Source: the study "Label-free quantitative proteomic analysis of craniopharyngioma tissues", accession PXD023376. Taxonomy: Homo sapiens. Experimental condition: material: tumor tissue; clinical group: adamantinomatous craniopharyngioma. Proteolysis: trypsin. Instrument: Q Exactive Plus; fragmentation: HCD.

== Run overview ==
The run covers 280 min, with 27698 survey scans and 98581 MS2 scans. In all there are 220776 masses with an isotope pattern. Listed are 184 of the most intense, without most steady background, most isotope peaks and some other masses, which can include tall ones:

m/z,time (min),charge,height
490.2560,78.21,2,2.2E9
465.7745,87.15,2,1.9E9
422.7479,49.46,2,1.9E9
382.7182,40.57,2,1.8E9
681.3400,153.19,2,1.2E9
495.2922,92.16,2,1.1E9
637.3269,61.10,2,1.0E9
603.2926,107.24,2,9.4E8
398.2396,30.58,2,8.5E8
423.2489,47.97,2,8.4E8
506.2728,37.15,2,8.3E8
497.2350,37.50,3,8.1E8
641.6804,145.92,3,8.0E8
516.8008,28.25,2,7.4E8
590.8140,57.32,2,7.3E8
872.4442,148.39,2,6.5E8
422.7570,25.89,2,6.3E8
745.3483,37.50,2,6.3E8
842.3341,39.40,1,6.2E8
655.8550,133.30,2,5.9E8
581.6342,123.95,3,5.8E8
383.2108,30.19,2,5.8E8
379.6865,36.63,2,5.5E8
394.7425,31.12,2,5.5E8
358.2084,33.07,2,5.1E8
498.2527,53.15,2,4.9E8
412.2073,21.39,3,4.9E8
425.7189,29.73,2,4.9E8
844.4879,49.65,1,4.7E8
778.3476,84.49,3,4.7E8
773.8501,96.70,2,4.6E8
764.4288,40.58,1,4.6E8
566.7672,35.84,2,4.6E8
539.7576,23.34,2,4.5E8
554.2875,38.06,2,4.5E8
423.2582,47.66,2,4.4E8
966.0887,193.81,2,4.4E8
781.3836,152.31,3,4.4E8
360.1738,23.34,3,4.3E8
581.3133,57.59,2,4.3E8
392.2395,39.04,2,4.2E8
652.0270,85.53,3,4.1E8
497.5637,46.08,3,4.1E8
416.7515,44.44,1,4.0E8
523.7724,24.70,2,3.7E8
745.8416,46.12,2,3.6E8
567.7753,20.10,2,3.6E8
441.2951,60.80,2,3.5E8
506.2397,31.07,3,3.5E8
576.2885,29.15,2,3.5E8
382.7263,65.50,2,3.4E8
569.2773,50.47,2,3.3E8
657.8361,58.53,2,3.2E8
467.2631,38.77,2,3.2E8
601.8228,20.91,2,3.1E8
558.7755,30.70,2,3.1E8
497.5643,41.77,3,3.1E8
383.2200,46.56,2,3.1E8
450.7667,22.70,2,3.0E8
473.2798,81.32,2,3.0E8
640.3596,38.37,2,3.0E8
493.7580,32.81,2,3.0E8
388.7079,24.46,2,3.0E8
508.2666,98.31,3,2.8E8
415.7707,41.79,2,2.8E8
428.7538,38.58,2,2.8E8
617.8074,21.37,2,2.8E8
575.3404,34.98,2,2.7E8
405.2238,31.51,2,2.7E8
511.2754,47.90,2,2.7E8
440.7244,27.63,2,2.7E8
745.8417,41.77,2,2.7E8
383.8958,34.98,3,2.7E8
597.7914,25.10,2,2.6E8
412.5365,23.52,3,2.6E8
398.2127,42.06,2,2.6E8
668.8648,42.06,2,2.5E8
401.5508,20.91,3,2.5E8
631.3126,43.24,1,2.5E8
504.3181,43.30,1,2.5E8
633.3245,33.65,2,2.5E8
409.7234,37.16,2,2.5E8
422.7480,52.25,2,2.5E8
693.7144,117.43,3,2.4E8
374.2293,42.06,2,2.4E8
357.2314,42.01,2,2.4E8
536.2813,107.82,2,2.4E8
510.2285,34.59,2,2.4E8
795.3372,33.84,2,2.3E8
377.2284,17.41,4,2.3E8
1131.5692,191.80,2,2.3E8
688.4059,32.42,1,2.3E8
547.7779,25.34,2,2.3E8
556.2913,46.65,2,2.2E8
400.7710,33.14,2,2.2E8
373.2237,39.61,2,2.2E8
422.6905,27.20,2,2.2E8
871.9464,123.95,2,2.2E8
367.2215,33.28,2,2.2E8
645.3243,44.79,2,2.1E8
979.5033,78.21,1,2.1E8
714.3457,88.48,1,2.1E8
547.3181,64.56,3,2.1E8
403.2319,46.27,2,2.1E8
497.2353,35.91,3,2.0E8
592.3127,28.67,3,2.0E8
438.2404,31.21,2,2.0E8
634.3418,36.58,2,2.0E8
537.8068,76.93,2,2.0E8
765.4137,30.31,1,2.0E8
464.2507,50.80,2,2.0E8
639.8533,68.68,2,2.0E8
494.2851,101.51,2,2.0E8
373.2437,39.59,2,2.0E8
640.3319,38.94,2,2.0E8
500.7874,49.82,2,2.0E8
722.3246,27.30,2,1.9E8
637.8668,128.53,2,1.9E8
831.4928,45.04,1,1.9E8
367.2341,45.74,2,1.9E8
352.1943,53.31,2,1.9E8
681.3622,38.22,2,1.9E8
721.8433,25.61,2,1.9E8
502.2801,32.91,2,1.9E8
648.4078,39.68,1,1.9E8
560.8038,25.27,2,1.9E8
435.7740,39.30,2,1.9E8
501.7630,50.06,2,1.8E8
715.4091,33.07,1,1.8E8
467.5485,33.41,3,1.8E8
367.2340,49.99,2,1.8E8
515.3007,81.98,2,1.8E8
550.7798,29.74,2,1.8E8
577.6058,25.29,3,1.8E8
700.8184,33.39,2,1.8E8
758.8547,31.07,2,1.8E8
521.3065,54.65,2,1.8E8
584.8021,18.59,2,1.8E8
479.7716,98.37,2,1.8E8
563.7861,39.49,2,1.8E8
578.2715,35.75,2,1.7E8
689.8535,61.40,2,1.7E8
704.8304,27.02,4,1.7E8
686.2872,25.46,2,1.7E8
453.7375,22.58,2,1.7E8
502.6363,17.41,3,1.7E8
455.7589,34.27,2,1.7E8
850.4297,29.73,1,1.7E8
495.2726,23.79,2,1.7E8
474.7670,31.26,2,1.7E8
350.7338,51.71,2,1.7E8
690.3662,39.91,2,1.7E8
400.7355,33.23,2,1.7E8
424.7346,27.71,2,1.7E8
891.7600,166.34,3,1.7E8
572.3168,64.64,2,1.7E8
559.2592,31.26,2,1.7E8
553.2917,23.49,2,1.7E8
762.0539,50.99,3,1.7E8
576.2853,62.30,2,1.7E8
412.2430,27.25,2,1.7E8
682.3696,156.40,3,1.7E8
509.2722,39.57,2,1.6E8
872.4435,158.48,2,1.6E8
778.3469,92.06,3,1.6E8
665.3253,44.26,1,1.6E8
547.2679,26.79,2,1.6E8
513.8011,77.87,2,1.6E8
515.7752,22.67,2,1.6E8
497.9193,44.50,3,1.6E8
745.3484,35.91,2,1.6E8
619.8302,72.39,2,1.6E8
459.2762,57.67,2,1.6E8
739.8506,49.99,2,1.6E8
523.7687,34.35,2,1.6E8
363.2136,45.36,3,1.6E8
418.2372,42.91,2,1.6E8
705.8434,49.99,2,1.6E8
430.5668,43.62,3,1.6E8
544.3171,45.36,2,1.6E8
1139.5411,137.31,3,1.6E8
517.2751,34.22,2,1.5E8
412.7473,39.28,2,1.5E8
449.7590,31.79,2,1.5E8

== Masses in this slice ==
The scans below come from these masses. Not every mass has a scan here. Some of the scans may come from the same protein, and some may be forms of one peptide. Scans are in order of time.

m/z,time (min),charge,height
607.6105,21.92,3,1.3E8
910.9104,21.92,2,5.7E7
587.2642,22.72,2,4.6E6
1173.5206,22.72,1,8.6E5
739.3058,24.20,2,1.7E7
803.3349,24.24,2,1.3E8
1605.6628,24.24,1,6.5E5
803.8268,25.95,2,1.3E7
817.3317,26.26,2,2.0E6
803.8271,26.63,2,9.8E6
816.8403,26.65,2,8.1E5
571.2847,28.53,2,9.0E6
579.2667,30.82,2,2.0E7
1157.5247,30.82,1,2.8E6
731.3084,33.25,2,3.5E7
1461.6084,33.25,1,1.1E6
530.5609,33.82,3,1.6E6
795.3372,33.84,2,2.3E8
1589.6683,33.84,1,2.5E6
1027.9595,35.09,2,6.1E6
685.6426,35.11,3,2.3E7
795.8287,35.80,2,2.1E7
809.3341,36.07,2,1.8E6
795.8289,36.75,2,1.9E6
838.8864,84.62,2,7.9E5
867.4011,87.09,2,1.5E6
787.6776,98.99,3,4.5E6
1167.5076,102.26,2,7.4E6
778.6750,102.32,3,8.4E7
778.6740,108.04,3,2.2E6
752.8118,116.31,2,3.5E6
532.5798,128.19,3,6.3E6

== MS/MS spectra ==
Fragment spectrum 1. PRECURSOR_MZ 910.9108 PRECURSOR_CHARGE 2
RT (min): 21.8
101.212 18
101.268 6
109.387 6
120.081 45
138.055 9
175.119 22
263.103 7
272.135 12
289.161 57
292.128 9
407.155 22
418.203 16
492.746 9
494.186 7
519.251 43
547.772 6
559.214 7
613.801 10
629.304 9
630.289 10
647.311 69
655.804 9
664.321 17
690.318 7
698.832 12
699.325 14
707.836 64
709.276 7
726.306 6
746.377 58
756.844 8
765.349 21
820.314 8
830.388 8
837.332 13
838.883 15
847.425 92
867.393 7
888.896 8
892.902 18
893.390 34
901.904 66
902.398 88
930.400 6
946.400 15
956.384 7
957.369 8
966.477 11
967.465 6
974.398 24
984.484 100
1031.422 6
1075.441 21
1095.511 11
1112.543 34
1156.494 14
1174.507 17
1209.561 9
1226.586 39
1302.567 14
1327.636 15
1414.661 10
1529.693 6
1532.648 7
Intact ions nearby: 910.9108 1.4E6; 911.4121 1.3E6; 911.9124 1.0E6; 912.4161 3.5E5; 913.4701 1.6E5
Possible sequences:
1. SGFDSTNQHTVQTENR (secure)
From: DnaJ homolog subfamily B member 9 (DNAJB9, Q9UBS3)
Explained peaks: 120.081 (immonium F), 175.119 (y1), 263.103 (int FD), 272.135 (y2-NH3), 289.161 (y2), 292.128 (b3), 407.155 (b4), 418.203 (y3), 492.746 (y8++), 494.186 (b5), 519.251 (y4), 547.772 (y9-H2O++), 613.801 (y10++), 629.304 (y5-H2O), 630.289 (y5-NH3), 647.311 (y5), 655.804 (y11-NH3++), 664.321 (y11++), 698.832 (y12-H2O++), 699.325 (y12-NH3++), 707.836 (y12++), 709.276 (b7), 746.377 (y6), 765.349 (y13++), 820.314 (b8-NH3), 837.332 (b8), 838.883 (y14++), 847.425 (y7), 867.393 (y15++), 901.904 (parent-H2O++), 902.398 (parent-NH3++), 946.400 (a9), 956.384 (b9-H2O), 957.369 (b9-NH3), 966.477 (y8-H2O), 967.465 (y8-NH3), 974.398 (b9), 984.484 (y8), 1075.441 (b10), 1095.511 (y9-NH3), 1112.543 (y9), 1156.494 (b11-H2O), 1174.507 (b11), 1209.561 (y10-NH3), 1226.586 (y10), 1302.567 (b12), 1327.636 (y11), 1414.661 (y12), 1529.693 (y13), 1532.648 (b14)

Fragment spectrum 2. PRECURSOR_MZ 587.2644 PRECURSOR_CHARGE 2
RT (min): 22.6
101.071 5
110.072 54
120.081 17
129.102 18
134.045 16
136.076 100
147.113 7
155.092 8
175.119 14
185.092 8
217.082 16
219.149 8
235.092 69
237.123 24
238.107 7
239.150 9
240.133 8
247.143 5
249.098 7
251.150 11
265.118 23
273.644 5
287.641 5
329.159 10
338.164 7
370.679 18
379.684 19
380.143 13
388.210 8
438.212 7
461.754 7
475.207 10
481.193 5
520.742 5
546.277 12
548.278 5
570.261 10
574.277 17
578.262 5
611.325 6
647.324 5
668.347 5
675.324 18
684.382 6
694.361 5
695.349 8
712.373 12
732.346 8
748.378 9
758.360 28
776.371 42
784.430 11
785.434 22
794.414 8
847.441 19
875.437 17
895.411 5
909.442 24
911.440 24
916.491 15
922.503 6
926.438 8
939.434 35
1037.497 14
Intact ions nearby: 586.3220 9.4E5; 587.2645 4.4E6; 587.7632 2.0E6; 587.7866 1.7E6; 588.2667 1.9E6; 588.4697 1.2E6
Possible sequences:
1. RGNM(+15.99)VTTYTD (secure)
From: DnaJ homolog subfamily B member 9 (DNAJB9, Q9UBS3)
Explained peaks: 134.045 (y1), 136.076 (immonium Y), 217.082 (y2-H2O), 235.092 (y2), 237.123 (int TY-CO), 265.118 (int TY), 287.641 (b5++), 329.159 (b6-H2O++), 338.164 (b6++), 379.684 (b7-H2O++), 380.143 (y3-H2O), 475.207 (b4), 481.193 (y4-H2O), 520.742 (b9++), 546.277 (a5), 574.277 (b5), 578.262 (parent-H2O++), 611.325 (b6-CH4SO), 647.324 (a6), 675.324 (b6), 712.373 (b7-CH4SO), 748.378 (a7), 758.360 (b7-H2O), 776.371 (b7), 875.437 (b8-CH4SO), 911.440 (a8), 939.434 (b8)

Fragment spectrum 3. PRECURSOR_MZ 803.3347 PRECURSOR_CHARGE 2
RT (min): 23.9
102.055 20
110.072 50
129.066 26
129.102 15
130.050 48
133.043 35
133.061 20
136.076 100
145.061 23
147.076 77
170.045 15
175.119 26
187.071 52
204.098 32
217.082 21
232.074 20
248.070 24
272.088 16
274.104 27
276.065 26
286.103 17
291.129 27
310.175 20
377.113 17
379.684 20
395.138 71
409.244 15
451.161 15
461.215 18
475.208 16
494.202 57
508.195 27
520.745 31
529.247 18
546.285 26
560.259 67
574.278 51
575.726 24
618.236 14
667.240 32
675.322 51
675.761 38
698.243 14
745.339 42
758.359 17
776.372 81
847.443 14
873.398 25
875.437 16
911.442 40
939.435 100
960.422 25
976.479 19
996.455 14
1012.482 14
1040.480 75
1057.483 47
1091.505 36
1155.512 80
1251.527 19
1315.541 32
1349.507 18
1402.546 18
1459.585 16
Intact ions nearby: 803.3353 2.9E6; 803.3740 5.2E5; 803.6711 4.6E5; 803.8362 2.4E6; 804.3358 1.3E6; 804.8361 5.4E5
Relative to scan 2, this peptide measures about 432.14 Da heavier. Recurring here: that scan's b4, b5, b6, b7, b8 and b9++. Moved by the same mass: that scan's y2 to 667.240 (y6 here).
Possible sequences:
1. RGNM(+15.99)VTTYTDC(+57.02)SGQ (secure)
From: DnaJ homolog subfamily B member 9 (DNAJB9, Q9UBS3)
Explained peaks: 129.066 (y1-H2O), 130.050 (y1-NH3), 133.043 (immonium C(cam)), 136.076 (immonium Y), 145.061 (int SG), 147.076 (y1), 187.071 (y2-NH3), 204.098 (y2), 217.082 (int TD), 248.070 (int C(+57.02)S), 274.104 (y3-NH3), 276.065 (int DC(+57.02)), 291.129 (y3), 377.113 (int TDC(+57.02)), 379.684 (b7-H2O++), 451.161 (y4), 461.215 (b8-H2O++), 475.208 (b4), 520.745 (b9++), 546.285 (a5), 574.278 (b5), 667.240 (y6), 675.322 (b6), 758.359 (b7-H2O), 776.372 (b7), 875.437 (b8-CH4SO), 911.442 (a8), 939.435 (b8), 976.479 (b9-CH4SO), 1012.482 (a9), 1040.480 (b9), 1091.505 (b10-CH4SO), 1155.512 (b10), 1315.541 (b11), 1459.585 (b13)

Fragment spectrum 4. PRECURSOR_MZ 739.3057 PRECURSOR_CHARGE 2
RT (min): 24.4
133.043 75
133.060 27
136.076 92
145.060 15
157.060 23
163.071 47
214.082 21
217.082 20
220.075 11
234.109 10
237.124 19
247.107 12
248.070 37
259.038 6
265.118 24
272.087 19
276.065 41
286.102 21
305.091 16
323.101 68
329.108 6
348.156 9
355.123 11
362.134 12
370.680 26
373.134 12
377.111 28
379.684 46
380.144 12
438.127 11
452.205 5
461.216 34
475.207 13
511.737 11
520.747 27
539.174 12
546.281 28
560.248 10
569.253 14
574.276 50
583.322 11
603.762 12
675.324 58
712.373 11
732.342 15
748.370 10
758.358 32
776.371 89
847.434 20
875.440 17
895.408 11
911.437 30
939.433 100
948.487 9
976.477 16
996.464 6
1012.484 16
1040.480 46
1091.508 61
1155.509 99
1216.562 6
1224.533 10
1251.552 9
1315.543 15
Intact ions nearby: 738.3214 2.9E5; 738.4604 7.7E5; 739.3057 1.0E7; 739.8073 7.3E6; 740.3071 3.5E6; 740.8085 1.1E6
Relative to scan 3, this peptide measures about 128.06 Da lighter. Shared peaks include scan 3's b5, b6, b7, b8, b9, b9++, b10 and b11. Shifted by that mass: scan 3's y3 to 163.071 (y2 here), y4 to 323.101 (y3 here), y6 to 539.174 (y5 here).
Possible sequences:
1. RGNM(+15.99)VTTYTDC(+57.02)SG (secure)
From: DnaJ homolog subfamily B member 9 (DNAJB9, Q9UBS3)
Explained peaks: 133.043 (immonium C(cam)), 136.076 (immonium Y), 145.060 (y2-H2O), 163.071 (y2), 217.082 (int TD), 220.075 (int C(+57.02)S-CO), 237.124 (int TY-CO), 247.107 (int TY-H2O), 248.070 (int C(+57.02)S), 265.118 (int TY), 276.065 (int DC(+57.02)), 305.091 (y3-H2O), 323.101 (y3), 348.156 (int M(+15.99)VT), 362.134 (int YTD-H2O), 377.111 (int TDC(+57.02)), 379.684 (b7-H2O++), 380.144 (int YTD), 438.127 (y4), 461.216 (b8-H2O++), 475.207 (b4), 511.737 (b9-H2O++), 520.747 (b9++), 539.174 (y5), 546.281 (a5), 569.253 (b10-H2O++), 574.276 (b5), 675.324 (b6), 712.373 (b7-CH4SO), 758.358 (b7-H2O), 776.371 (b7), 875.440 (b8-CH4SO), 911.437 (a8), 939.433 (b8), 976.477 (b9-CH4SO), 1012.484 (a9), 1040.480 (b9), 1091.508 (b10-CH4SO), 1155.509 (b10), 1315.543 (b11)

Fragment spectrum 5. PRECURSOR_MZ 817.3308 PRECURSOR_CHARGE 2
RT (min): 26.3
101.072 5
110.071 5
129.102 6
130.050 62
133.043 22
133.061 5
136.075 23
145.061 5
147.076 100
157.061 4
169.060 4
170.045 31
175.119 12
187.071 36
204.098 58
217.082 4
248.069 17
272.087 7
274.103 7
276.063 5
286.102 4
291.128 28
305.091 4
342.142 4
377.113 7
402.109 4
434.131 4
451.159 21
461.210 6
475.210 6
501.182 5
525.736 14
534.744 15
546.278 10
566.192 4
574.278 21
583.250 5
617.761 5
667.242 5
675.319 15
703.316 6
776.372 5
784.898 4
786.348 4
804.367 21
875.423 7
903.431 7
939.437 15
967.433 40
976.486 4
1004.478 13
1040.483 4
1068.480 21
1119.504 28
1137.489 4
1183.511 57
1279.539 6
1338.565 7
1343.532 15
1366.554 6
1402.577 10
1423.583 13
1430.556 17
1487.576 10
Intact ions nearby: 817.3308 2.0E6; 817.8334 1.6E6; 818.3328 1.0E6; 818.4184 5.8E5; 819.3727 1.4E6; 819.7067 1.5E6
Possible sequences:
1. RGNM(+15.99)VT(+27.99)TYTDC(+57.02)SGQ (uncertain)
2. RGNM(+15.99)VTT(+27.99)YTDC(+57.02)SGQ (uncertain)
From: DnaJ homolog subfamily B member 9 (DNAJB9, Q9UBS3)
Explained peaks (top candidate): 101.072 (immonium Q), 130.050 (y1-NH3), 133.043 (immonium C(cam)), 136.075 (immonium Y), 145.061 (int SG), 147.076 (y1), 187.071 (y2-NH3), 204.098 (y2), 217.082 (int TD), 248.069 (int C(+57.02)S), 274.103 (y3-NH3), 276.063 (int DC(+57.02)), 291.128 (y3), 305.091 (int C(+57.02)SG), 377.113 (int TDC(+57.02)), 434.131 (y4-NH3), 451.159 (y4), 475.210 (b4), 525.736 (b9-H2O++), 534.744 (b9++), 566.192 (y5), 574.278 (b5), 583.250 (b10-H2O++), 667.242 (y6), 703.316 (b6), 776.372 (a7), 786.348 (b7-H2O), 804.367 (b7), 903.431 (b8-CH4SO), 939.437 (a8), 967.433 (b8), 1004.478 (b9-CH4SO), 1040.483 (a9), 1068.480 (b9), 1119.504 (b10-CH4SO), 1183.511 (b10), 1279.539 (b11-CH4SO), 1343.532 (b11), 1402.577 (a12), 1423.583 (b13-CH4SO), 1430.556 (b12), 1487.576 (b13)

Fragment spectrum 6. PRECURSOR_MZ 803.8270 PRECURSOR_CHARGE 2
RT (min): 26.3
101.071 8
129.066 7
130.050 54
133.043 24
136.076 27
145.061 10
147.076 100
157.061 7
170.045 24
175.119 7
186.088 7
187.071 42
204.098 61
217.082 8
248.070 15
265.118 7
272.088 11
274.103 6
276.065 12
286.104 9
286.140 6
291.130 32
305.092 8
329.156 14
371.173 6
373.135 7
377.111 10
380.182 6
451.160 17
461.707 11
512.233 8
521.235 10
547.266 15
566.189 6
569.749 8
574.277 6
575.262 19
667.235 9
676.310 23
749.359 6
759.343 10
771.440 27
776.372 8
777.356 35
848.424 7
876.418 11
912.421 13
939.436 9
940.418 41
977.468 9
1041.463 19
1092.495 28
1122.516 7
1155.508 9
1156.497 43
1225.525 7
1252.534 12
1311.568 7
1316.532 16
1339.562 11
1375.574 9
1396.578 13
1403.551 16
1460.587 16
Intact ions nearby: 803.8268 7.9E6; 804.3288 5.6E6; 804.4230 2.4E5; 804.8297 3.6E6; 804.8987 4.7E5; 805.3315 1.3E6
Against scan 3, this peptide measures about 0.98 Da heavier. The peaks in common include scan 3's y1, y2, y3, y4 and y6. Shifted by that mass: scan 3's b5 to 575.262, b6 to 676.310, b7 to 777.356, b8 to 940.418, b9 to 1041.463.
Possible sequences:
1. RGN(+0.98)M(+15.99)VTTYTDC(+57.02)SGQ (secure)
From: DnaJ homolog subfamily B member 9 (DNAJB9, Q9UBS3)
Explained peaks: 101.071 (immonium Q), 129.066 (y1-H2O), 130.050 (y1-NH3), 133.043 (immonium C(cam)), 136.076 (immonium Y), 145.061 (int SG), 147.076 (y1), 186.088 (y2-H2O), 187.071 (y2-NH3), 204.098 (y2), 217.082 (int TD), 248.070 (int C(+57.02)S), 265.118 (int TY), 274.103 (y3-NH3), 276.065 (int DC(+57.02)), 291.130 (y3), 305.092 (int C(+57.02)SG), 329.156 (b3), 377.111 (int TDC(+57.02)), 380.182 (b7-H2O++), 451.160 (y4), 461.707 (b8-H2O++), 512.233 (b9-H2O++), 521.235 (b9++), 547.266 (a5), 566.189 (y5), 569.749 (b10-H2O++), 575.262 (b5), 667.235 (y6), 676.310 (b6), 749.359 (a7), 759.343 (b7-H2O), 777.356 (b7), 876.418 (b8-CH4SO), 912.421 (a8), 940.418 (b8), 977.468 (b9-CH4SO), 1041.463 (b9), 1092.495 (b10-CH4SO), 1156.497 (b10), 1252.534 (b11-CH4SO), 1316.532 (b11), 1339.562 (b12-CH4SO), 1396.578 (b13-CH4SO), 1403.551 (b12), 1460.587 (b13)

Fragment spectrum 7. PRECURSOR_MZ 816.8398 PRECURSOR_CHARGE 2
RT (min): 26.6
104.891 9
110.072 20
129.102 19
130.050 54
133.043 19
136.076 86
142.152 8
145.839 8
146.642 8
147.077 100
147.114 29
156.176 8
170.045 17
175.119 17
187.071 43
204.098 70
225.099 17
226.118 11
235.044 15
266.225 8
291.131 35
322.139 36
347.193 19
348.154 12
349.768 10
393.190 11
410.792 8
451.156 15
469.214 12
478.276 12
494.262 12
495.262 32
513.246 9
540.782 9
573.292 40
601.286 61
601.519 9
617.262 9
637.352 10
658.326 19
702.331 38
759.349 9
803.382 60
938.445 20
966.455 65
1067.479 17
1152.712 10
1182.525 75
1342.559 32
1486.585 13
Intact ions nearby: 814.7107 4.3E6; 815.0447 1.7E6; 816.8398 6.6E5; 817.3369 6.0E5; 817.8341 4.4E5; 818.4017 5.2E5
Relative to scan 3, the neutral mass is about 27.01 Da heavier. Recurring here: scan 3's y1, y2, y3 and y4. Shifted by that mass: that scan's b5 to 601.286, b6 to 702.331, b7 to 803.382, b8 to 966.455, b9 to 1067.479.
Possible sequences:
1. (+43.01)-RGNMVTTYTDC(+57.02)SGQ (favoured)
From: DnaJ homolog subfamily B member 9 (DNAJB9, Q9UBS3), if the peptide is right
Explained peaks: 130.050 (y1-NH3), 133.043 (immonium C(cam)), 136.076 (immonium Y), 147.077 (y1), 187.071 (y2-NH3), 204.098 (y2), 291.131 (y3), 393.190 (b7-H2O++), 451.156 (y4), 573.292 (a5), 601.286 (b5), 702.331 (b6), 803.382 (b7), 938.445 (a8), 966.455 (b8), 1067.479 (b9), 1182.525 (b10), 1342.559 (b11), 1486.585 (b13)

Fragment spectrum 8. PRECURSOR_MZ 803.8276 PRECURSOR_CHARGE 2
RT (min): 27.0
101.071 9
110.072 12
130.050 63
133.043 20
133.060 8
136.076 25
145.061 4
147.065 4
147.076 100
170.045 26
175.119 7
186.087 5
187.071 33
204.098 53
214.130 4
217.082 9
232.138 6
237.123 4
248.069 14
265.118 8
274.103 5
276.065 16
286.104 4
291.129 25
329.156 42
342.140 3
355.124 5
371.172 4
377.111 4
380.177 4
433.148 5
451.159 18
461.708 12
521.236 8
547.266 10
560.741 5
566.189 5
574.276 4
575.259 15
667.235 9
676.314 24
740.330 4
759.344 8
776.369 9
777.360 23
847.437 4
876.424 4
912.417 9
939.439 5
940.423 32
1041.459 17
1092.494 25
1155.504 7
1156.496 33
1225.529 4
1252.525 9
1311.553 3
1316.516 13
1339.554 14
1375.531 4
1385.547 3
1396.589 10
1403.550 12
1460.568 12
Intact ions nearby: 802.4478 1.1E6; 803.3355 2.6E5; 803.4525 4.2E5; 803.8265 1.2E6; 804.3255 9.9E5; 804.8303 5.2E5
Same precursor as scan 6. The peaks in common include that scan's b12, b13, y1, y2, y3, y4, y5 and y6.
Possible sequences:
1. RGN(+0.98)M(+15.99)VTTYTDC(+57.02)SGQ (secure)
From: DnaJ homolog subfamily B member 9 (DNAJB9, Q9UBS3)
Explained peaks: 101.071 (immonium Q), 130.050 (y1-NH3), 133.043 (immonium C(cam)), 136.076 (immonium Y), 145.061 (int SG), 147.076 (y1), 186.087 (y2-H2O), 187.071 (y2-NH3), 204.098 (y2), 214.130 (b2), 217.082 (int TD), 237.123 (int TY-CO), 248.069 (int C(+57.02)S), 265.118 (int TY), 274.103 (y3-NH3), 276.065 (int DC(+57.02)), 291.129 (y3), 329.156 (b3), 377.111 (int TDC(+57.02)), 380.177 (b7-H2O++), 433.148 (y4-H2O), 451.159 (y4), 461.708 (b8-H2O++), 521.236 (b9++), 547.266 (a5), 566.189 (y5), 575.259 (b5), 667.235 (y6), 676.314 (b6), 759.344 (b7-H2O), 777.360 (b7), 876.424 (b8-CH4SO), 940.423 (b8), 1041.459 (b9), 1092.494 (b10-CH4SO), 1156.496 (b10), 1252.525 (b11-CH4SO), 1316.516 (b11), 1339.554 (b12-CH4SO), 1375.531 (y12-H2O), 1385.547 (b12-H2O), 1403.550 (b12), 1460.568 (b13)

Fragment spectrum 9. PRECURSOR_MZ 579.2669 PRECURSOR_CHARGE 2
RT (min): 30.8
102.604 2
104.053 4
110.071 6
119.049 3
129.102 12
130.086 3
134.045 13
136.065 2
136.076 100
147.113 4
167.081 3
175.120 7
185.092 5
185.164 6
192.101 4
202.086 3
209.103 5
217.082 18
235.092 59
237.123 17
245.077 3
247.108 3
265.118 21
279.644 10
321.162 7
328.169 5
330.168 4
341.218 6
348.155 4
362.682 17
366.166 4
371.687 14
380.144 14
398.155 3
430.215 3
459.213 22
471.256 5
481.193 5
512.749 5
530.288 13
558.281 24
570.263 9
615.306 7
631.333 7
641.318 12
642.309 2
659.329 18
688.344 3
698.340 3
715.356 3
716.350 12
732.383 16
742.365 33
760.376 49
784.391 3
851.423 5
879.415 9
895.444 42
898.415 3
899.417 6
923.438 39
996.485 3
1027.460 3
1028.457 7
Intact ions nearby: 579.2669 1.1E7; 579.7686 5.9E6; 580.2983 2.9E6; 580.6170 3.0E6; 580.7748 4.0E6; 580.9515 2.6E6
Relative to scan 2, this peptide measures about 16.00 Da lighter. The peaks in common include that scan's y1 and y2. Moved by the same mass, divided by the ion's charge: scan 2's b4 to 459.213, b5 to 558.281, b5++ to 279.644, b6 to 659.329, b6++ to 330.168.
Possible sequences:
1. RGNMVTTYTD (secure)
From: DnaJ homolog subfamily B member 9 (DNAJB9, Q9UBS3)
Explained peaks: 104.053 (immonium M), 134.045 (y1), 136.076 (immonium Y), 217.082 (y2-H2O), 235.092 (y2), 237.123 (int TY-CO), 247.108 (int TY-H2O), 265.118 (int TY), 279.644 (b5++), 321.162 (b6-H2O++), 328.169 (b3), 330.168 (b6++), 348.155 (int TTY-H2O), 366.166 (int TTY), 371.687 (b7-H2O++), 380.144 (y3-H2O), 398.155 (y3), 459.213 (b4), 481.193 (y4-H2O), 512.749 (b9++), 530.288 (a5), 558.281 (b5), 570.263 (parent-H2O++), 631.333 (a6), 641.318 (b6-H2O), 642.309 (b6-NH3), 659.329 (b6), 732.383 (a7), 742.365 (b7-H2O), 760.376 (b7), 895.444 (a8), 923.438 (b8)

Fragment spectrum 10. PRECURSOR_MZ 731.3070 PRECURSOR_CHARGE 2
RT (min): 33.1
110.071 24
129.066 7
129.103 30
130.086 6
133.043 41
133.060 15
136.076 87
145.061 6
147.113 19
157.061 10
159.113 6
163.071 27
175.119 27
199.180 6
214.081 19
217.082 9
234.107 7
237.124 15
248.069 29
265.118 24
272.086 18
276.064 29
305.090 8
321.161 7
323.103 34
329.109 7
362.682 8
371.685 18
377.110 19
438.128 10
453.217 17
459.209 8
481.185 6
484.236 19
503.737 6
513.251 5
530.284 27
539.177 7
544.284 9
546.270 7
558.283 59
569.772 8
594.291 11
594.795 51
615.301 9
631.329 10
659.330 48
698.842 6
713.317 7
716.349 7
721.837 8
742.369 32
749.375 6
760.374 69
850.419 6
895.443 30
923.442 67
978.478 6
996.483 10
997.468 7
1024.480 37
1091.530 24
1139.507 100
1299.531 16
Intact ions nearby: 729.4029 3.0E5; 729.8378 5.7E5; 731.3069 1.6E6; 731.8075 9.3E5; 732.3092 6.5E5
Compared with scan 4, this peptide measures about 16.00 Da lighter. Recurring here: that scan's y2, y3, y4 and y5. Moved by the same mass: that scan's b4 to 459.209, b5 to 558.283, b6 to 659.330, b7 to 760.374, b8 to 923.442.
Possible sequences:
1. RGNMVTTYTDC(+57.02)SG (secure)
From: DnaJ homolog subfamily B member 9 (DNAJB9, Q9UBS3)
Explained peaks: 133.043 (immonium C(cam)), 136.076 (immonium Y), 145.061 (y2-H2O), 163.071 (y2), 217.082 (int TD), 237.124 (int TY-CO), 248.069 (int C(+57.02)S), 265.118 (int TY), 276.064 (int DC(+57.02)), 305.090 (y3-H2O), 321.161 (b6-H2O++), 323.103 (y3), 371.685 (b7-H2O++), 377.110 (int TDC(+57.02)), 438.128 (y4), 453.217 (b8-H2O++), 459.209 (b4), 503.737 (b9-H2O++), 530.284 (a5), 539.177 (y5), 558.283 (b5), 631.329 (a6), 659.330 (b6), 742.369 (b7-H2O), 760.374 (b7), 895.443 (a8), 923.442 (b8), 1024.480 (b9), 1139.507 (b10), 1299.531 (b11)

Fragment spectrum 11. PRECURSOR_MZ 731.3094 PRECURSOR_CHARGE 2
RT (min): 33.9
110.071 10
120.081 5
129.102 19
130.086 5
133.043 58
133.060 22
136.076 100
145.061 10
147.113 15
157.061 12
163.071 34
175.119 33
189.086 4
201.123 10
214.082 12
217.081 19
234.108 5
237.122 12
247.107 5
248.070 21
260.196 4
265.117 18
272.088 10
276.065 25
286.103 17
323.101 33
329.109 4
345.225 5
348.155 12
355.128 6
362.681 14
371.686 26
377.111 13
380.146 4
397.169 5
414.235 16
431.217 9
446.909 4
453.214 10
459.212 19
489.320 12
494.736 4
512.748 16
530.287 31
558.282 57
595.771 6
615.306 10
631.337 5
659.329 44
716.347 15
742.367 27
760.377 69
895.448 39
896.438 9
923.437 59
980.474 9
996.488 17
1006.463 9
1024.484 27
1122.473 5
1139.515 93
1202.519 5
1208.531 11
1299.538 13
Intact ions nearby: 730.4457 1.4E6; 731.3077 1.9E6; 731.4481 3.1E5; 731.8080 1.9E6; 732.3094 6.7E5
Same precursor as scan 10. The peaks in common include scan 10's b6, b7, b8, b9, b10, b11, y2 and y3.
Possible sequences:
1. RGNMVTTYTDC(+57.02)SG (secure)
From: DnaJ homolog subfamily B member 9 (DNAJB9, Q9UBS3)
Explained peaks: 133.043 (immonium C(cam)), 136.076 (immonium Y), 145.061 (y2-H2O), 163.071 (y2), 189.086 (int TD-CO), 201.123 (int VT), 217.081 (int TD), 237.122 (int TY-CO), 247.107 (int TY-H2O), 248.070 (int C(+57.02)S), 265.117 (int TY), 276.065 (int DC(+57.02)), 323.101 (y3), 371.686 (b7-H2O++), 377.111 (int TDC(+57.02)), 380.146 (int YTD), 431.217 (a4), 453.214 (b8-H2O++), 459.212 (b4), 512.748 (b9++), 530.287 (a5), 558.282 (b5), 631.337 (a6), 659.329 (b6), 742.367 (b7-H2O), 760.377 (b7), 895.448 (a8), 923.437 (b8), 996.488 (a9), 1024.484 (b9), 1139.515 (b10), 1299.538 (b11)

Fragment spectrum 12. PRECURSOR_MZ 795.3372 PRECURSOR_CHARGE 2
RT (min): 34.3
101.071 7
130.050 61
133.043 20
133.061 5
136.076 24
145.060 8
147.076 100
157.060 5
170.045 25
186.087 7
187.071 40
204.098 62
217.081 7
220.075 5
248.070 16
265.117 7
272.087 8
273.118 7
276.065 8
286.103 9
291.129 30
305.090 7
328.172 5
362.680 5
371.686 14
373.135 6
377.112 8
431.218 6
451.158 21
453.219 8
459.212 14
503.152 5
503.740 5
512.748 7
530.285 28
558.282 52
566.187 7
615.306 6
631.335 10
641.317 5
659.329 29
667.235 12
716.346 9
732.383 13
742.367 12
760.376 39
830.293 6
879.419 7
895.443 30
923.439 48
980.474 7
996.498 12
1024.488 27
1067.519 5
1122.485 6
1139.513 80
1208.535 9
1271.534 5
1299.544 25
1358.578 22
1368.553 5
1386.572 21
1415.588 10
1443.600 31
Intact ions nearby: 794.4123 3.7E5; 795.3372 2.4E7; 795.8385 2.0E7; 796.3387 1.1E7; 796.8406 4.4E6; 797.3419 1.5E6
Against scan 3, this peptide measures about 15.99 Da lighter. Shared peaks include scan 3's y1, y2, y3, y4 and y6. Moved by the same mass: that scan's b4 to 459.212, b5 to 558.282, b6 to 659.329, b7 to 760.376, b8 to 923.439.
Possible sequences:
1. RGNMVTTYTDC(+57.02)SGQ (secure)
From: DnaJ homolog subfamily B member 9 (DNAJB9, Q9UBS3)
Explained peaks: 101.071 (immonium Q), 130.050 (y1-NH3), 133.043 (immonium C(cam)), 136.076 (immonium Y), 145.060 (int SG), 147.076 (y1), 186.087 (y2-H2O), 187.071 (y2-NH3), 204.098 (y2), 217.081 (int TD), 220.075 (int C(+57.02)S-CO), 248.070 (int C(+57.02)S), 265.117 (int TY), 273.118 (y3-H2O), 276.065 (int DC(+57.02)), 291.129 (y3), 305.090 (int C(+57.02)SG), 328.172 (b3), 371.686 (b7-H2O++), 377.112 (int TDC(+57.02)), 431.218 (a4), 451.158 (y4), 453.219 (b8-H2O++), 459.212 (b4), 503.740 (b9-H2O++), 512.748 (b9++), 530.285 (a5), 558.282 (b5), 566.187 (y5), 631.335 (a6), 641.317 (b6-H2O), 659.329 (b6), 667.235 (y6), 732.383 (a7), 742.367 (b7-H2O), 760.376 (b7), 830.293 (y7), 895.443 (a8), 923.439 (b8), 996.498 (a9), 1024.488 (b9), 1122.485 (b10-NH3), 1139.513 (b10), 1299.544 (b11), 1358.578 (a12), 1368.553 (b12-H2O), 1386.572 (b12), 1443.600 (b13)

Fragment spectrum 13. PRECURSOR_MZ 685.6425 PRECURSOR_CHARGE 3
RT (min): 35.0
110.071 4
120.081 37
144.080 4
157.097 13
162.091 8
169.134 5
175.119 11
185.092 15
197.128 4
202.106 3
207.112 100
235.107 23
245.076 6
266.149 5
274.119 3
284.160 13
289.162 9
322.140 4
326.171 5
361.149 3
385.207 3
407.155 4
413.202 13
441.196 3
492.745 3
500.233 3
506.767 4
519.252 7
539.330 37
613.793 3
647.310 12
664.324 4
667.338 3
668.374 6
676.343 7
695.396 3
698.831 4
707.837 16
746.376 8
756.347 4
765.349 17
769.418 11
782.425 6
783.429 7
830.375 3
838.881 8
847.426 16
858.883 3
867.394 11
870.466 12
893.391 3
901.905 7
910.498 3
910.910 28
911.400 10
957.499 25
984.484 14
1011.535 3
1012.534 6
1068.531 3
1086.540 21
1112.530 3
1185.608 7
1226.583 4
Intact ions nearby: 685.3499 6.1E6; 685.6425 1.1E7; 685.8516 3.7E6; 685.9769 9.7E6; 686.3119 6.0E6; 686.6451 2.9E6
Against scan 1, this peptide measures about 234.10 Da heavier. The peaks in common include scan 1's y8++, y10, y10++, y11++, y12++, y13++, y14++ and y15++.
Possible sequences:
1. SFSGFDSTNQHTVQTENR (secure)
From: DnaJ homolog subfamily B member 9 (DNAJB9, Q9UBS3)
Explained peaks: 110.071 (immonium H), 120.081 (immonium F), 175.119 (y1), 207.112 (a2), 235.107 (b2), 289.162 (y2), 322.140 (b3), 361.149 (b4-H2O), 407.155 (int SGFD), 492.745 (y8++), 519.252 (y4), 613.793 (y10++), 647.310 (y5), 664.324 (y11++), 698.831 (y12-H2O++), 707.837 (y12++), 746.376 (y6), 756.347 (y13-H2O++), 765.349 (y13++), 830.375 (y14-NH3++), 838.881 (y14++), 847.426 (y7), 858.883 (y15-NH3++), 867.394 (y15++), 901.905 (y16-H2O++), 910.910 (y16++), 984.484 (y8), 1226.583 (y10)

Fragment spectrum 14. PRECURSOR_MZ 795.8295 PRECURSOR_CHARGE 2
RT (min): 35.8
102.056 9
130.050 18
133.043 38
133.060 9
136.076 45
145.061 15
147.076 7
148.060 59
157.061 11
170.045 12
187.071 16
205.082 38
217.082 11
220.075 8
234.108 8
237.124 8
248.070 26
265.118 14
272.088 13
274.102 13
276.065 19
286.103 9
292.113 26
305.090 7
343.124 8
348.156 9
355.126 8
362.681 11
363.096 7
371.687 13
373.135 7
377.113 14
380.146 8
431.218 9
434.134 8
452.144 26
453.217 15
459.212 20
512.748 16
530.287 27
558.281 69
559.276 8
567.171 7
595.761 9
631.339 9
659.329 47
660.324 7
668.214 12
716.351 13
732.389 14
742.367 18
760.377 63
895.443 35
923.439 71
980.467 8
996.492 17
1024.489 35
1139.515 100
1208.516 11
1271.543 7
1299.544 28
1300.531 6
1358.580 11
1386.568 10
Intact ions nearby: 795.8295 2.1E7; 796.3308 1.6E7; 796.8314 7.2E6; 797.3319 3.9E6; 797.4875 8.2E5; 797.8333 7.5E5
Against scan 12, this peptide measures about 0.98 Da heavier. Shared peaks include scan 12's b6, b7, b8, b9, b9++, b10, b11 and b12. Moved by the same mass: scan 12's y1 to 148.060, y2 to 205.082, y3 to 292.113, y4 to 452.144, y5 to 567.171.
Possible sequences:
1. RGNMVTTYTDC(+57.02)SGQ(+0.98) (secure)
From: DnaJ homolog subfamily B member 9 (DNAJB9, Q9UBS3)
Explained peaks: 130.050 (y1-H2O), 133.043 (immonium C(cam)), 136.076 (immonium Y), 145.061 (int SG), 148.060 (y1), 187.071 (y2-H2O), 205.082 (y2), 217.082 (int TD), 220.075 (int C(+57.02)S-CO), 237.124 (int TY-CO), 248.070 (int C(+57.02)S), 265.118 (int TY), 274.102 (y3-H2O), 276.065 (int DC(+57.02)), 292.113 (y3), 305.090 (int C(+57.02)SG), 363.096 (int DC(+57.02)S), 371.687 (b7-H2O++), 377.113 (int TDC(+57.02)), 380.146 (int YTD), 431.218 (a4), 434.134 (y4-H2O), 452.144 (y4), 453.217 (b8-H2O++), 459.212 (b4), 512.748 (b9++), 530.287 (a5), 558.281 (b5), 567.171 (y5), 659.329 (b6), 668.214 (y6), 742.367 (b7-H2O), 760.377 (b7), 895.443 (a8), 923.439 (b8), 996.492 (a9), 1024.489 (b9), 1139.515 (b10), 1271.543 (a11), 1299.544 (b11), 1358.580 (a12), 1386.568 (b12)

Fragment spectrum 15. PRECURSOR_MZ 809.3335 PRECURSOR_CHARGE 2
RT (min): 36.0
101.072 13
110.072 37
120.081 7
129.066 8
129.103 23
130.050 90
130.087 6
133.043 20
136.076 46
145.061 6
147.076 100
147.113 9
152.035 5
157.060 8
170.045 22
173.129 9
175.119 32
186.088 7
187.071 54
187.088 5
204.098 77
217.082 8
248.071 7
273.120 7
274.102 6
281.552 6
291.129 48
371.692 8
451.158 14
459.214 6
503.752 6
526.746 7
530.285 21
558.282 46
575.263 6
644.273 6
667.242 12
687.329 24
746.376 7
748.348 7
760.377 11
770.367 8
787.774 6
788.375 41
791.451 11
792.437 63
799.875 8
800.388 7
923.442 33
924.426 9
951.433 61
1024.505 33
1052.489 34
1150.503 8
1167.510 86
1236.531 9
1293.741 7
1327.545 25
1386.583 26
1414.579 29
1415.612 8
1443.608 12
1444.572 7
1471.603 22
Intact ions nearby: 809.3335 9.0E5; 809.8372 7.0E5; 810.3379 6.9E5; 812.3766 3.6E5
Compared with scan 12, the neutral mass is about 27.99 Da heavier. The peaks in common include scan 12's b4, b5, y1, y2, y3, y4 and y6. Moved by the same mass, divided by the ion's charge: that scan's b6 to 687.329, b7 to 788.375, b8 to 951.433, b9 to 1052.489, b9++ to 526.746.
Possible sequences:
1. RGNMVT(+27.99)TYTDC(+57.02)SGQ (probable)
From: DnaJ homolog subfamily B member 9 (DNAJB9, Q9UBS3)
Explained peaks: 101.072 (immonium Q), 129.066 (y1-H2O), 130.050 (y1-NH3), 133.043 (immonium C(cam)), 136.076 (immonium Y), 145.061 (int SG), 147.076 (y1), 186.088 (y2-H2O), 187.071 (y2-NH3), 204.098 (y2), 217.082 (int TD), 248.071 (int C(+57.02)S), 273.120 (y3-H2O), 274.102 (y3-NH3), 291.129 (y3), 451.158 (y4), 459.214 (b4), 526.746 (b9++), 530.285 (a5), 558.282 (b5), 575.263 (b10-H2O++), 667.242 (y6), 687.329 (b6), 760.377 (a7), 770.367 (b7-H2O), 788.375 (b7), 923.442 (a8), 951.433 (b8), 1052.489 (b9), 1150.503 (b10-NH3), 1167.510 (b10), 1327.545 (b11), 1386.583 (a12), 1414.579 (b12), 1443.608 (a13), 1471.603 (b13)

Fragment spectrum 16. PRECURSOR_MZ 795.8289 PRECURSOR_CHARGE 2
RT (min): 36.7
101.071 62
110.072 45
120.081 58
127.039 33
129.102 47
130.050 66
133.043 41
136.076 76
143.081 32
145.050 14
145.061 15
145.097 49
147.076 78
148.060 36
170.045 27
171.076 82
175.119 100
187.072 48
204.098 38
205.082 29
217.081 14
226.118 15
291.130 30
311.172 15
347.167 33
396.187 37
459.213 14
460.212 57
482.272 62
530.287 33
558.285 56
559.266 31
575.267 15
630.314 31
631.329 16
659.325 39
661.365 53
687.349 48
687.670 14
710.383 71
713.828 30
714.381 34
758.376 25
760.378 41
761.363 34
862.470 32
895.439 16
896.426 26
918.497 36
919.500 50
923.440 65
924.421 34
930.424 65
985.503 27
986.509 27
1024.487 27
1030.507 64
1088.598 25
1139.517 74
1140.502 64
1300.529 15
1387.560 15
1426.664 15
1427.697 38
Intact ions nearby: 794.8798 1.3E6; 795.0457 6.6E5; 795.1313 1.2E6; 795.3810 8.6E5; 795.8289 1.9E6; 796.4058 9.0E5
Possible sequences: none found

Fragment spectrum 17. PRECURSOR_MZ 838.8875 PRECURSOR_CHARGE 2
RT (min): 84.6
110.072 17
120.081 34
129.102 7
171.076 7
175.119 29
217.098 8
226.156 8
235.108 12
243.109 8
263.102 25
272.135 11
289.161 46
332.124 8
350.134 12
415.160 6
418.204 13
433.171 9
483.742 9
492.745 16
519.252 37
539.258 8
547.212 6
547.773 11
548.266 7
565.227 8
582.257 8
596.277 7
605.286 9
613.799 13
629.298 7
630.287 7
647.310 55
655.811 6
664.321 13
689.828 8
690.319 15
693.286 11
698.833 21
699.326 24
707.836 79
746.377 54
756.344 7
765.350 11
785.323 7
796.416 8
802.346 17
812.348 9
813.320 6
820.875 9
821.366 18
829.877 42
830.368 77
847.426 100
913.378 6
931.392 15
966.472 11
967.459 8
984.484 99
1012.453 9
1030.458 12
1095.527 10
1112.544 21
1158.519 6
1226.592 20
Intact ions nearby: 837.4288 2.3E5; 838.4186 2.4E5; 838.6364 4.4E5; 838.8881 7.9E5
Against scan 1, this peptide measures about 144.05 Da lighter. Shared peaks include that scan's y8, y8++, y9, y10, y10++, y11++, y12++ and y13++. Shifted by that mass: scan 1's b4 to 263.102 (b2 here), b5 to 350.134 (b3 here), b7 to 565.227 (b5 here), b8 to 693.286 (b6 here), b10 to 931.392 (b8 here).
Possible sequences:
1. FDSTNQHTVQTENR (secure)
From: DnaJ homolog subfamily B member 9 (DNAJB9, Q9UBS3)
Explained peaks: 110.072 (immonium H), 120.081 (immonium F), 175.119 (y1), 235.108 (a2), 243.109 (int NQ), 263.102 (b2), 272.135 (y2-NH3), 289.161 (y2), 332.124 (b3-H2O), 350.134 (b3), 418.204 (y3), 433.171 (b4-H2O), 483.742 (y8-H2O++), 492.745 (y8++), 519.252 (y4), 547.212 (b5-H2O), 547.773 (y9-H2O++), 548.266 (y9-NH3++), 565.227 (b5), 605.286 (y10-NH3++), 613.799 (y10++), 629.298 (y5-H2O), 630.287 (b11++), 647.310 (y5), 655.811 (y11-NH3++), 664.321 (y11++), 693.286 (b6), 698.833 (y12-H2O++), 699.326 (y12-NH3++), 707.836 (y12++), 746.377 (y6), 756.344 (y13-H2O++), 765.350 (y13++), 813.320 (b7-NH3), 829.877 (parent-H2O++), 830.368 (parent-NH3++), 847.426 (y7), 913.378 (b8-H2O), 931.392 (b8), 966.472 (y8-H2O), 967.459 (y8-NH3), 984.484 (y8), 1012.453 (b9-H2O), 1030.458 (b9), 1095.527 (y9-NH3), 1112.544 (y9), 1158.519 (b10), 1226.592 (y10)

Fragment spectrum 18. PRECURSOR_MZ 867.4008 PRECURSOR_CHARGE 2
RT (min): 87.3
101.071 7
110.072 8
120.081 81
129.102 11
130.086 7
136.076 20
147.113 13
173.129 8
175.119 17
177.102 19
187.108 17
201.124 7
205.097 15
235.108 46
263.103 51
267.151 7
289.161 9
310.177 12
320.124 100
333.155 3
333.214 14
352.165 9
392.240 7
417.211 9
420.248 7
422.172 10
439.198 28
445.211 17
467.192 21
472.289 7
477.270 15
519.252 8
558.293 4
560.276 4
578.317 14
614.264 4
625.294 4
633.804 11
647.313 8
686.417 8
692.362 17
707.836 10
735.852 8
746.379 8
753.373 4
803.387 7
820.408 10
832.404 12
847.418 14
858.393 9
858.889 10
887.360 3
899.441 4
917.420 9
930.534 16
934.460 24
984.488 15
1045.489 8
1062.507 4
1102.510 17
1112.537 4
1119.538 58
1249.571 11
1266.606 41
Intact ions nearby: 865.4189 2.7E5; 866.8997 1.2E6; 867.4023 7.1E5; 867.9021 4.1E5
Against scan 17, the neutral mass is about 57.03 Da heavier. The peaks in common include that scan's y2, y4, y5, y6, y7, y8, y9 and y12++. Moved by the same mass: that scan's b2 to 320.124 (b3 here).
Possible sequences:
1. GFDSTNQHTVQTENR (secure)
From: DnaJ homolog subfamily B member 9 (DNAJB9, Q9UBS3)
Explained peaks: 101.071 (immonium Q), 110.072 (immonium H), 120.081 (immonium F), 175.119 (y1), 177.102 (a2), 205.097 (b2), 289.161 (y2), 320.124 (b3), 519.252 (y4), 647.313 (y5), 707.836 (y12++), 746.379 (y6), 847.418 (y7), 858.393 (parent-H2O++), 858.889 (parent-NH3++), 887.360 (b8), 984.488 (y8), 1112.537 (y9)

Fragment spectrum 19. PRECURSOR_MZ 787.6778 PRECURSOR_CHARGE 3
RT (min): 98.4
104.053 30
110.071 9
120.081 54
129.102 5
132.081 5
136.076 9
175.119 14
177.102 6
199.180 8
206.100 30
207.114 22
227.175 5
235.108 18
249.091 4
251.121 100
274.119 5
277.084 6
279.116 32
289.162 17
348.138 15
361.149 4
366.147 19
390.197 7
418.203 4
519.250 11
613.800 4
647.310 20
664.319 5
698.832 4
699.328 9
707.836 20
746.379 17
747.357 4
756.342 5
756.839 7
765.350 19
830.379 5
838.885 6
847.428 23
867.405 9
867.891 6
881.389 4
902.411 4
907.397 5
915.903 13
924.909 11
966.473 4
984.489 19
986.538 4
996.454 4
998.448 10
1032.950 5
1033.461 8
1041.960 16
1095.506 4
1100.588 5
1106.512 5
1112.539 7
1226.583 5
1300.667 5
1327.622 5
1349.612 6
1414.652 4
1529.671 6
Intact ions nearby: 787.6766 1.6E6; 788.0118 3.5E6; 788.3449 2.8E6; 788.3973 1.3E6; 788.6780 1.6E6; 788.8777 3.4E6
Relative to scan 13, the neutral mass is about 306.11 Da heavier. Shared peaks include scan 13's y8, y10, y10++, y11++, y12++, y13++, y14++ and y15++.
Possible sequences:
1. MFSFS(+27.99)GFDSTNQHTVQTENR (probable)
From: DnaJ homolog subfamily B member 9 (DNAJB9, Q9UBS3)
Explained peaks: 104.053 (immonium M), 110.071 (immonium H), 120.081 (immonium F), 175.119 (y1), 207.114 (int FS-CO), 235.108 (int FS), 251.121 (a2), 279.116 (b2), 289.162 (y2), 348.138 (b3-H2O), 366.147 (b3), 418.203 (y3), 519.250 (y4), 613.800 (y10++), 647.310 (y5), 664.319 (y11++), 698.832 (y12-H2O++), 699.328 (y12-NH3++), 707.836 (y12++), 746.379 (y6), 756.342 (y13-H2O++), 756.839 (y13-NH3++), 765.350 (y13++), 830.379 (y14-NH3++), 838.885 (y14++), 847.428 (y7), 867.405 (y15++), 915.903 (y16-H2O++), 924.909 (y16++), 966.473 (y8-H2O), 984.489 (y8), 998.448 (y17++), 1032.950 (y18-H2O++), 1041.960 (y18++), 1095.506 (y9-NH3), 1112.539 (y9), 1226.583 (y10), 1327.622 (y11), 1414.652 (y12)

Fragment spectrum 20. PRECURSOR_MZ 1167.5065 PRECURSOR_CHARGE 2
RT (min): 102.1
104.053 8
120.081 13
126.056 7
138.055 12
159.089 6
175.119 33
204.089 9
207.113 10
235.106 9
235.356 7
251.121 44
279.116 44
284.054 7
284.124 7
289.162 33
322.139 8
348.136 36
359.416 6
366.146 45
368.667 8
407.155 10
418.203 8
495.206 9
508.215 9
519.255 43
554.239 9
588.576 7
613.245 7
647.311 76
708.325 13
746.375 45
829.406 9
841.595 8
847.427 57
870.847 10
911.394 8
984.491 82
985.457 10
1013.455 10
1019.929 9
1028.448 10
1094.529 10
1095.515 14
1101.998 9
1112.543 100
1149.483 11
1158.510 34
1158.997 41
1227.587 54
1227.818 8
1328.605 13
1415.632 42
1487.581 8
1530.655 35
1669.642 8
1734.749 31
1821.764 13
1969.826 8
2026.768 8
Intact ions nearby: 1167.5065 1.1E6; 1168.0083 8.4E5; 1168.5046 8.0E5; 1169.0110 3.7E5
Compared with scan 19, this peptide measures about 27.01 Da lighter. The peaks in common include scan 19's y2, y3, y4, y5, y6, y7, y8 and y9. Shifted by that mass, divided by the ion's charge: scan 19's y16++ to 911.394, y18++ to 1028.448.
Possible sequences:
1. MFSFSGFDSTN(+0.98)QHTVQTENR (secure)
From: DnaJ homolog subfamily B member 9 (DNAJB9, Q9UBS3)
Explained peaks: 104.053 (immonium M), 120.081 (immonium F), 175.119 (y1), 207.113 (int FS-CO), 235.106 (int FS), 251.121 (a2), 279.116 (b2), 289.162 (y2), 322.139 (int SFS), 348.136 (b3-H2O), 366.146 (b3), 407.155 (int SGFD), 418.203 (y3), 495.206 (b4-H2O), 519.255 (y4), 647.311 (y5), 708.325 (y12++), 746.375 (y6), 829.406 (y7-H2O), 847.427 (y7), 911.394 (y16++), 984.491 (y8), 1019.929 (y18-NH3++), 1028.448 (y18++), 1094.529 (y9-H2O), 1095.515 (y9-NH3), 1101.998 (y19++), 1112.543 (y9), 1158.510 (parent-H2O++), 1158.997 (parent-NH3++), 1227.587 (y10), 1328.605 (y11), 1415.632 (y12), 1487.581 (b13), 1530.655 (y13), 1734.749 (y15), 1821.764 (y16)

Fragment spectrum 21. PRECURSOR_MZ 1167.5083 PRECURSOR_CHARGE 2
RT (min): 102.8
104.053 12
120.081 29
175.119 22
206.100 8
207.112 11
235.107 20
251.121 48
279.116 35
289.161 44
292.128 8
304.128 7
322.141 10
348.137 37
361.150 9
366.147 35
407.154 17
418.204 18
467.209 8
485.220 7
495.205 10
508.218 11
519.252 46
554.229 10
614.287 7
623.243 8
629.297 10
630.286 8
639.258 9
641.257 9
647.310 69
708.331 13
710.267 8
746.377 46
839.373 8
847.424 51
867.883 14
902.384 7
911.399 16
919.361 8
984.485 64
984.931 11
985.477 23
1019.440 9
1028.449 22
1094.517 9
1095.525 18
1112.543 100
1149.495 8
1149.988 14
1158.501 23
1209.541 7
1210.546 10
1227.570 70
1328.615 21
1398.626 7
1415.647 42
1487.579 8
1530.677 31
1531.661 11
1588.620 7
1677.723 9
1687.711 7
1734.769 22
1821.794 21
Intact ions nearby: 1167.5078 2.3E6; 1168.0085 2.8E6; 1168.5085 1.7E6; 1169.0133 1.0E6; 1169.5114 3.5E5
Same precursor as scan 20. Recurring here: scan 20's y11, y12, y12++, y13, y15, y16, y16++ and y18++.
Possible sequences:
1. MFSFSGFDSTN(+0.98)QHTVQTENR (secure)
From: DnaJ homolog subfamily B member 9 (DNAJB9, Q9UBS3)
Explained peaks: 104.053 (immonium M), 120.081 (immonium F), 175.119 (y1), 207.112 (int FS-CO), 235.107 (int FS), 251.121 (a2), 279.116 (b2), 289.161 (y2), 292.128 (int FSG), 304.128 (int SFS-H2O), 322.141 (int SFS), 348.137 (b3-H2O), 366.147 (b3), 407.154 (int SGFD), 418.204 (y3), 495.205 (b4-H2O), 519.252 (y4), 614.287 (y10++), 629.297 (y5-H2O), 630.286 (y5-NH3), 639.258 (b6-H2O), 647.310 (y5), 708.331 (y12++), 746.377 (y6), 839.373 (y14++), 847.424 (y7), 867.883 (y15++), 902.384 (y16-H2O++), 911.399 (y16++), 919.361 (b8), 984.485 (y8), 984.931 (y17++), 1019.440 (y18-H2O++), 1028.449 (y18++), 1094.517 (y9-H2O), 1095.525 (y9-NH3), 1112.543 (y9), 1158.501 (parent-H2O++), 1210.546 (y10-NH3), 1227.570 (y10), 1328.615 (y11), 1398.626 (y12-NH3), 1415.647 (y12), 1487.579 (b13), 1530.677 (y13), 1588.620 (b14), 1677.723 (y14), 1687.711 (b15), 1734.769 (y15), 1821.794 (y16)

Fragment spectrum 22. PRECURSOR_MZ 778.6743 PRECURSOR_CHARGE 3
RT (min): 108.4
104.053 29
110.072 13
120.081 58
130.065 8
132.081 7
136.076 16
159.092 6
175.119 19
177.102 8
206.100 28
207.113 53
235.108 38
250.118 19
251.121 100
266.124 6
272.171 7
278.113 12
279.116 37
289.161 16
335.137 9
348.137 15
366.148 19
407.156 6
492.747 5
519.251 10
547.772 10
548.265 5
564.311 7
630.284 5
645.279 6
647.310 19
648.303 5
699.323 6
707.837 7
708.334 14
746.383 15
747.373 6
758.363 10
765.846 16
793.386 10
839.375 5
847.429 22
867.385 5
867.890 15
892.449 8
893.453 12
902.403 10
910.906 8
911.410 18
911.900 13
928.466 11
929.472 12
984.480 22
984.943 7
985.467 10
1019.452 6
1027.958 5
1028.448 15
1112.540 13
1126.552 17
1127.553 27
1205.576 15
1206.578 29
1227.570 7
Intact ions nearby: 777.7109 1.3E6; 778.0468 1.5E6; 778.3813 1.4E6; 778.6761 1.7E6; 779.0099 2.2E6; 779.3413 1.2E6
Same neutral mass as scan 21, in a different charge state, but 6 min later. Recurring here: that scan's y9, y10, y12++, y14++, y15++, y16++, y17++ and y18++.
Possible sequences:
1. MFSFSGFDSTN(+0.98)QHTVQTENR (probable)
From: DnaJ homolog subfamily B member 9 (DNAJB9, Q9UBS3)
Explained peaks: 104.053 (immonium M), 110.072 (immonium H), 120.081 (immonium F), 175.119 (y1), 207.113 (int FS-CO), 235.108 (int FS), 251.121 (a2), 266.124 (int QH), 279.116 (b2), 289.161 (y2), 348.137 (b3-H2O), 366.148 (b3), 407.156 (int SGFD), 492.747 (y8++), 519.251 (y4), 547.772 (y9-H2O++), 548.265 (y9-NH3++), 630.284 (y5-NH3), 647.310 (y5), 699.323 (y12-H2O++), 708.334 (y12++), 746.383 (y6), 765.846 (y13++), 839.375 (y14++), 847.429 (y7), 867.890 (y15++), 902.403 (y16-H2O++), 911.410 (y16++), 984.480 (y8), 984.943 (y17++), 1019.452 (y18-H2O++), 1028.448 (y18++), 1112.540 (y9), 1227.570 (y10)

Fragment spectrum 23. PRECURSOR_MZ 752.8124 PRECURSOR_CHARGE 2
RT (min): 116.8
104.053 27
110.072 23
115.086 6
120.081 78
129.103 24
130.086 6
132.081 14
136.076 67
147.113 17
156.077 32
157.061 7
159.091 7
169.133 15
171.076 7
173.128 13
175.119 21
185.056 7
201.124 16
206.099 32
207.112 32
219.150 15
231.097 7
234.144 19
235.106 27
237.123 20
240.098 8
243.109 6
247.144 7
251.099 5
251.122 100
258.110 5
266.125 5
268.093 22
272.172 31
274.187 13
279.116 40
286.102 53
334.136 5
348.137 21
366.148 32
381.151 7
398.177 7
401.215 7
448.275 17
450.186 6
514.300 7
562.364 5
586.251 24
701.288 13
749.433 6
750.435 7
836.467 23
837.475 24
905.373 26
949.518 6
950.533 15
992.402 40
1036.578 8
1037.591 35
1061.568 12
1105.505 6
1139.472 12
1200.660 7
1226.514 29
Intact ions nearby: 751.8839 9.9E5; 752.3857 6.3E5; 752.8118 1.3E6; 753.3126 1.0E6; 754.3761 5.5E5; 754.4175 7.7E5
Against scan 20, the neutral mass is about 829.39 Da lighter. The peaks in common include scan 20's b2 and b3. Moved by the same mass: that scan's y12 to 586.251 (y5 here), y15 to 905.373 (y8 here).
Possible sequences:
1. MFSFSGFDSTNQH (secure)
From: DnaJ homolog subfamily B member 9 (DNAJB9, Q9UBS3)
Explained peaks: 104.053 (immonium M), 110.072 (immonium H), 120.081 (immonium F), 156.077 (y1), 207.112 (int FS-CO), 235.106 (int FS), 243.109 (int NQ), 251.122 (a2), 266.125 (y2-H2O), 279.116 (b2), 348.137 (b3-H2O), 366.148 (b3), 381.151 (y3-NH3), 398.177 (y3), 586.251 (y5), 701.288 (y6), 905.373 (y8), 992.402 (y9), 1139.472 (y10), 1226.514 (y11)

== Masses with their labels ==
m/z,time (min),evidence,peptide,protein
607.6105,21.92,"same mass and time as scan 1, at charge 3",SGFDSTNQHTVQTENR,DNAJB9
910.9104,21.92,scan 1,SGFDSTNQHTVQTENR,DNAJB9
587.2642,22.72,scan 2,RGNM(+15.99)VTTYTD,DNAJB9
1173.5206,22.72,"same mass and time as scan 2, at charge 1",RGNM(+15.99)VTTYTD,DNAJB9
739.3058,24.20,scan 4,RGNM(+15.99)VTTYTDC(+57.02)SG,DNAJB9
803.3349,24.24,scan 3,RGNM(+15.99)VTTYTDC(+57.02)SGQ,DNAJB9
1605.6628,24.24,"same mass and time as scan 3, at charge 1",RGNM(+15.99)VTTYTDC(+57.02)SGQ,DNAJB9
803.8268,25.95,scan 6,RGN(+0.98)M(+15.99)VTTYTDC(+57.02)SGQ,DNAJB9
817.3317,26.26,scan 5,RGNM(+15.99)VT(+27.99)TYTDC(+57.02)SGQ (site uncertain),DNAJB9
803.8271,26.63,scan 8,RGN(+0.98)M(+15.99)VTTYTDC(+57.02)SGQ,DNAJB9
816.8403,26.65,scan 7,(+43.01)-RGNMVTTYTDC(+57.02)SGQ (uncertain),"DNAJB9, if the peptide is right"
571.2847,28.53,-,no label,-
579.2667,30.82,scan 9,RGNMVTTYTD,DNAJB9
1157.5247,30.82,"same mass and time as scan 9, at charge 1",RGNMVTTYTD,DNAJB9
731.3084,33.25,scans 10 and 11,RGNMVTTYTDC(+57.02)SG,DNAJB9
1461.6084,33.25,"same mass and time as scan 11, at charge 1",RGNMVTTYTDC(+57.02)SG,DNAJB9
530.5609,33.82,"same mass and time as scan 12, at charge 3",RGNMVTTYTDC(+57.02)SGQ,DNAJB9
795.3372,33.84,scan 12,RGNMVTTYTDC(+57.02)SGQ,DNAJB9
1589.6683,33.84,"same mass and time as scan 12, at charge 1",RGNMVTTYTDC(+57.02)SGQ,DNAJB9
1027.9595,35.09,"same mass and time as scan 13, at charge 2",SFSGFDSTNQHTVQTENR,DNAJB9
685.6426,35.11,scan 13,SFSGFDSTNQHTVQTENR,DNAJB9
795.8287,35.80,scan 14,RGNMVTTYTDC(+57.02)SGQ(+0.98),DNAJB9
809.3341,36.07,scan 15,RGNMVT(+27.99)TYTDC(+57.02)SGQ,DNAJB9
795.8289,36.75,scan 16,no label,-
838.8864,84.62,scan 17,FDSTNQHTVQTENR,DNAJB9
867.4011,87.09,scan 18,GFDSTNQHTVQTENR,DNAJB9
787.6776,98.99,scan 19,MFSFS(+27.99)GFDSTNQHTVQTENR,DNAJB9
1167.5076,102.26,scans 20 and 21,MFSFSGFDSTN(+0.98)QHTVQTENR,DNAJB9
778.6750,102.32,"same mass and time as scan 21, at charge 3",MFSFSGFDSTN(+0.98)QHTVQTENR,DNAJB9
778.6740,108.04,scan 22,MFSFSGFDSTN(+0.98)QHTVQTENR,DNAJB9
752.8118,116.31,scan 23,MFSFSGFDSTNQH,DNAJB9
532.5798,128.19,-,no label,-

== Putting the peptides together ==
- Scans 1, 2, 3, 4, 5, 6, 8, 9, 10, 11, 12, 13, 14, 15, 17, 18, 19, 20, 21, 22 and 23: 9 peptides of DnaJ homolog subfamily B member 9 (DNAJB9, Q9UBS3). These scans cover residues 176-195 and 210-223 of its 223 residues. Scan 7 may belong here too.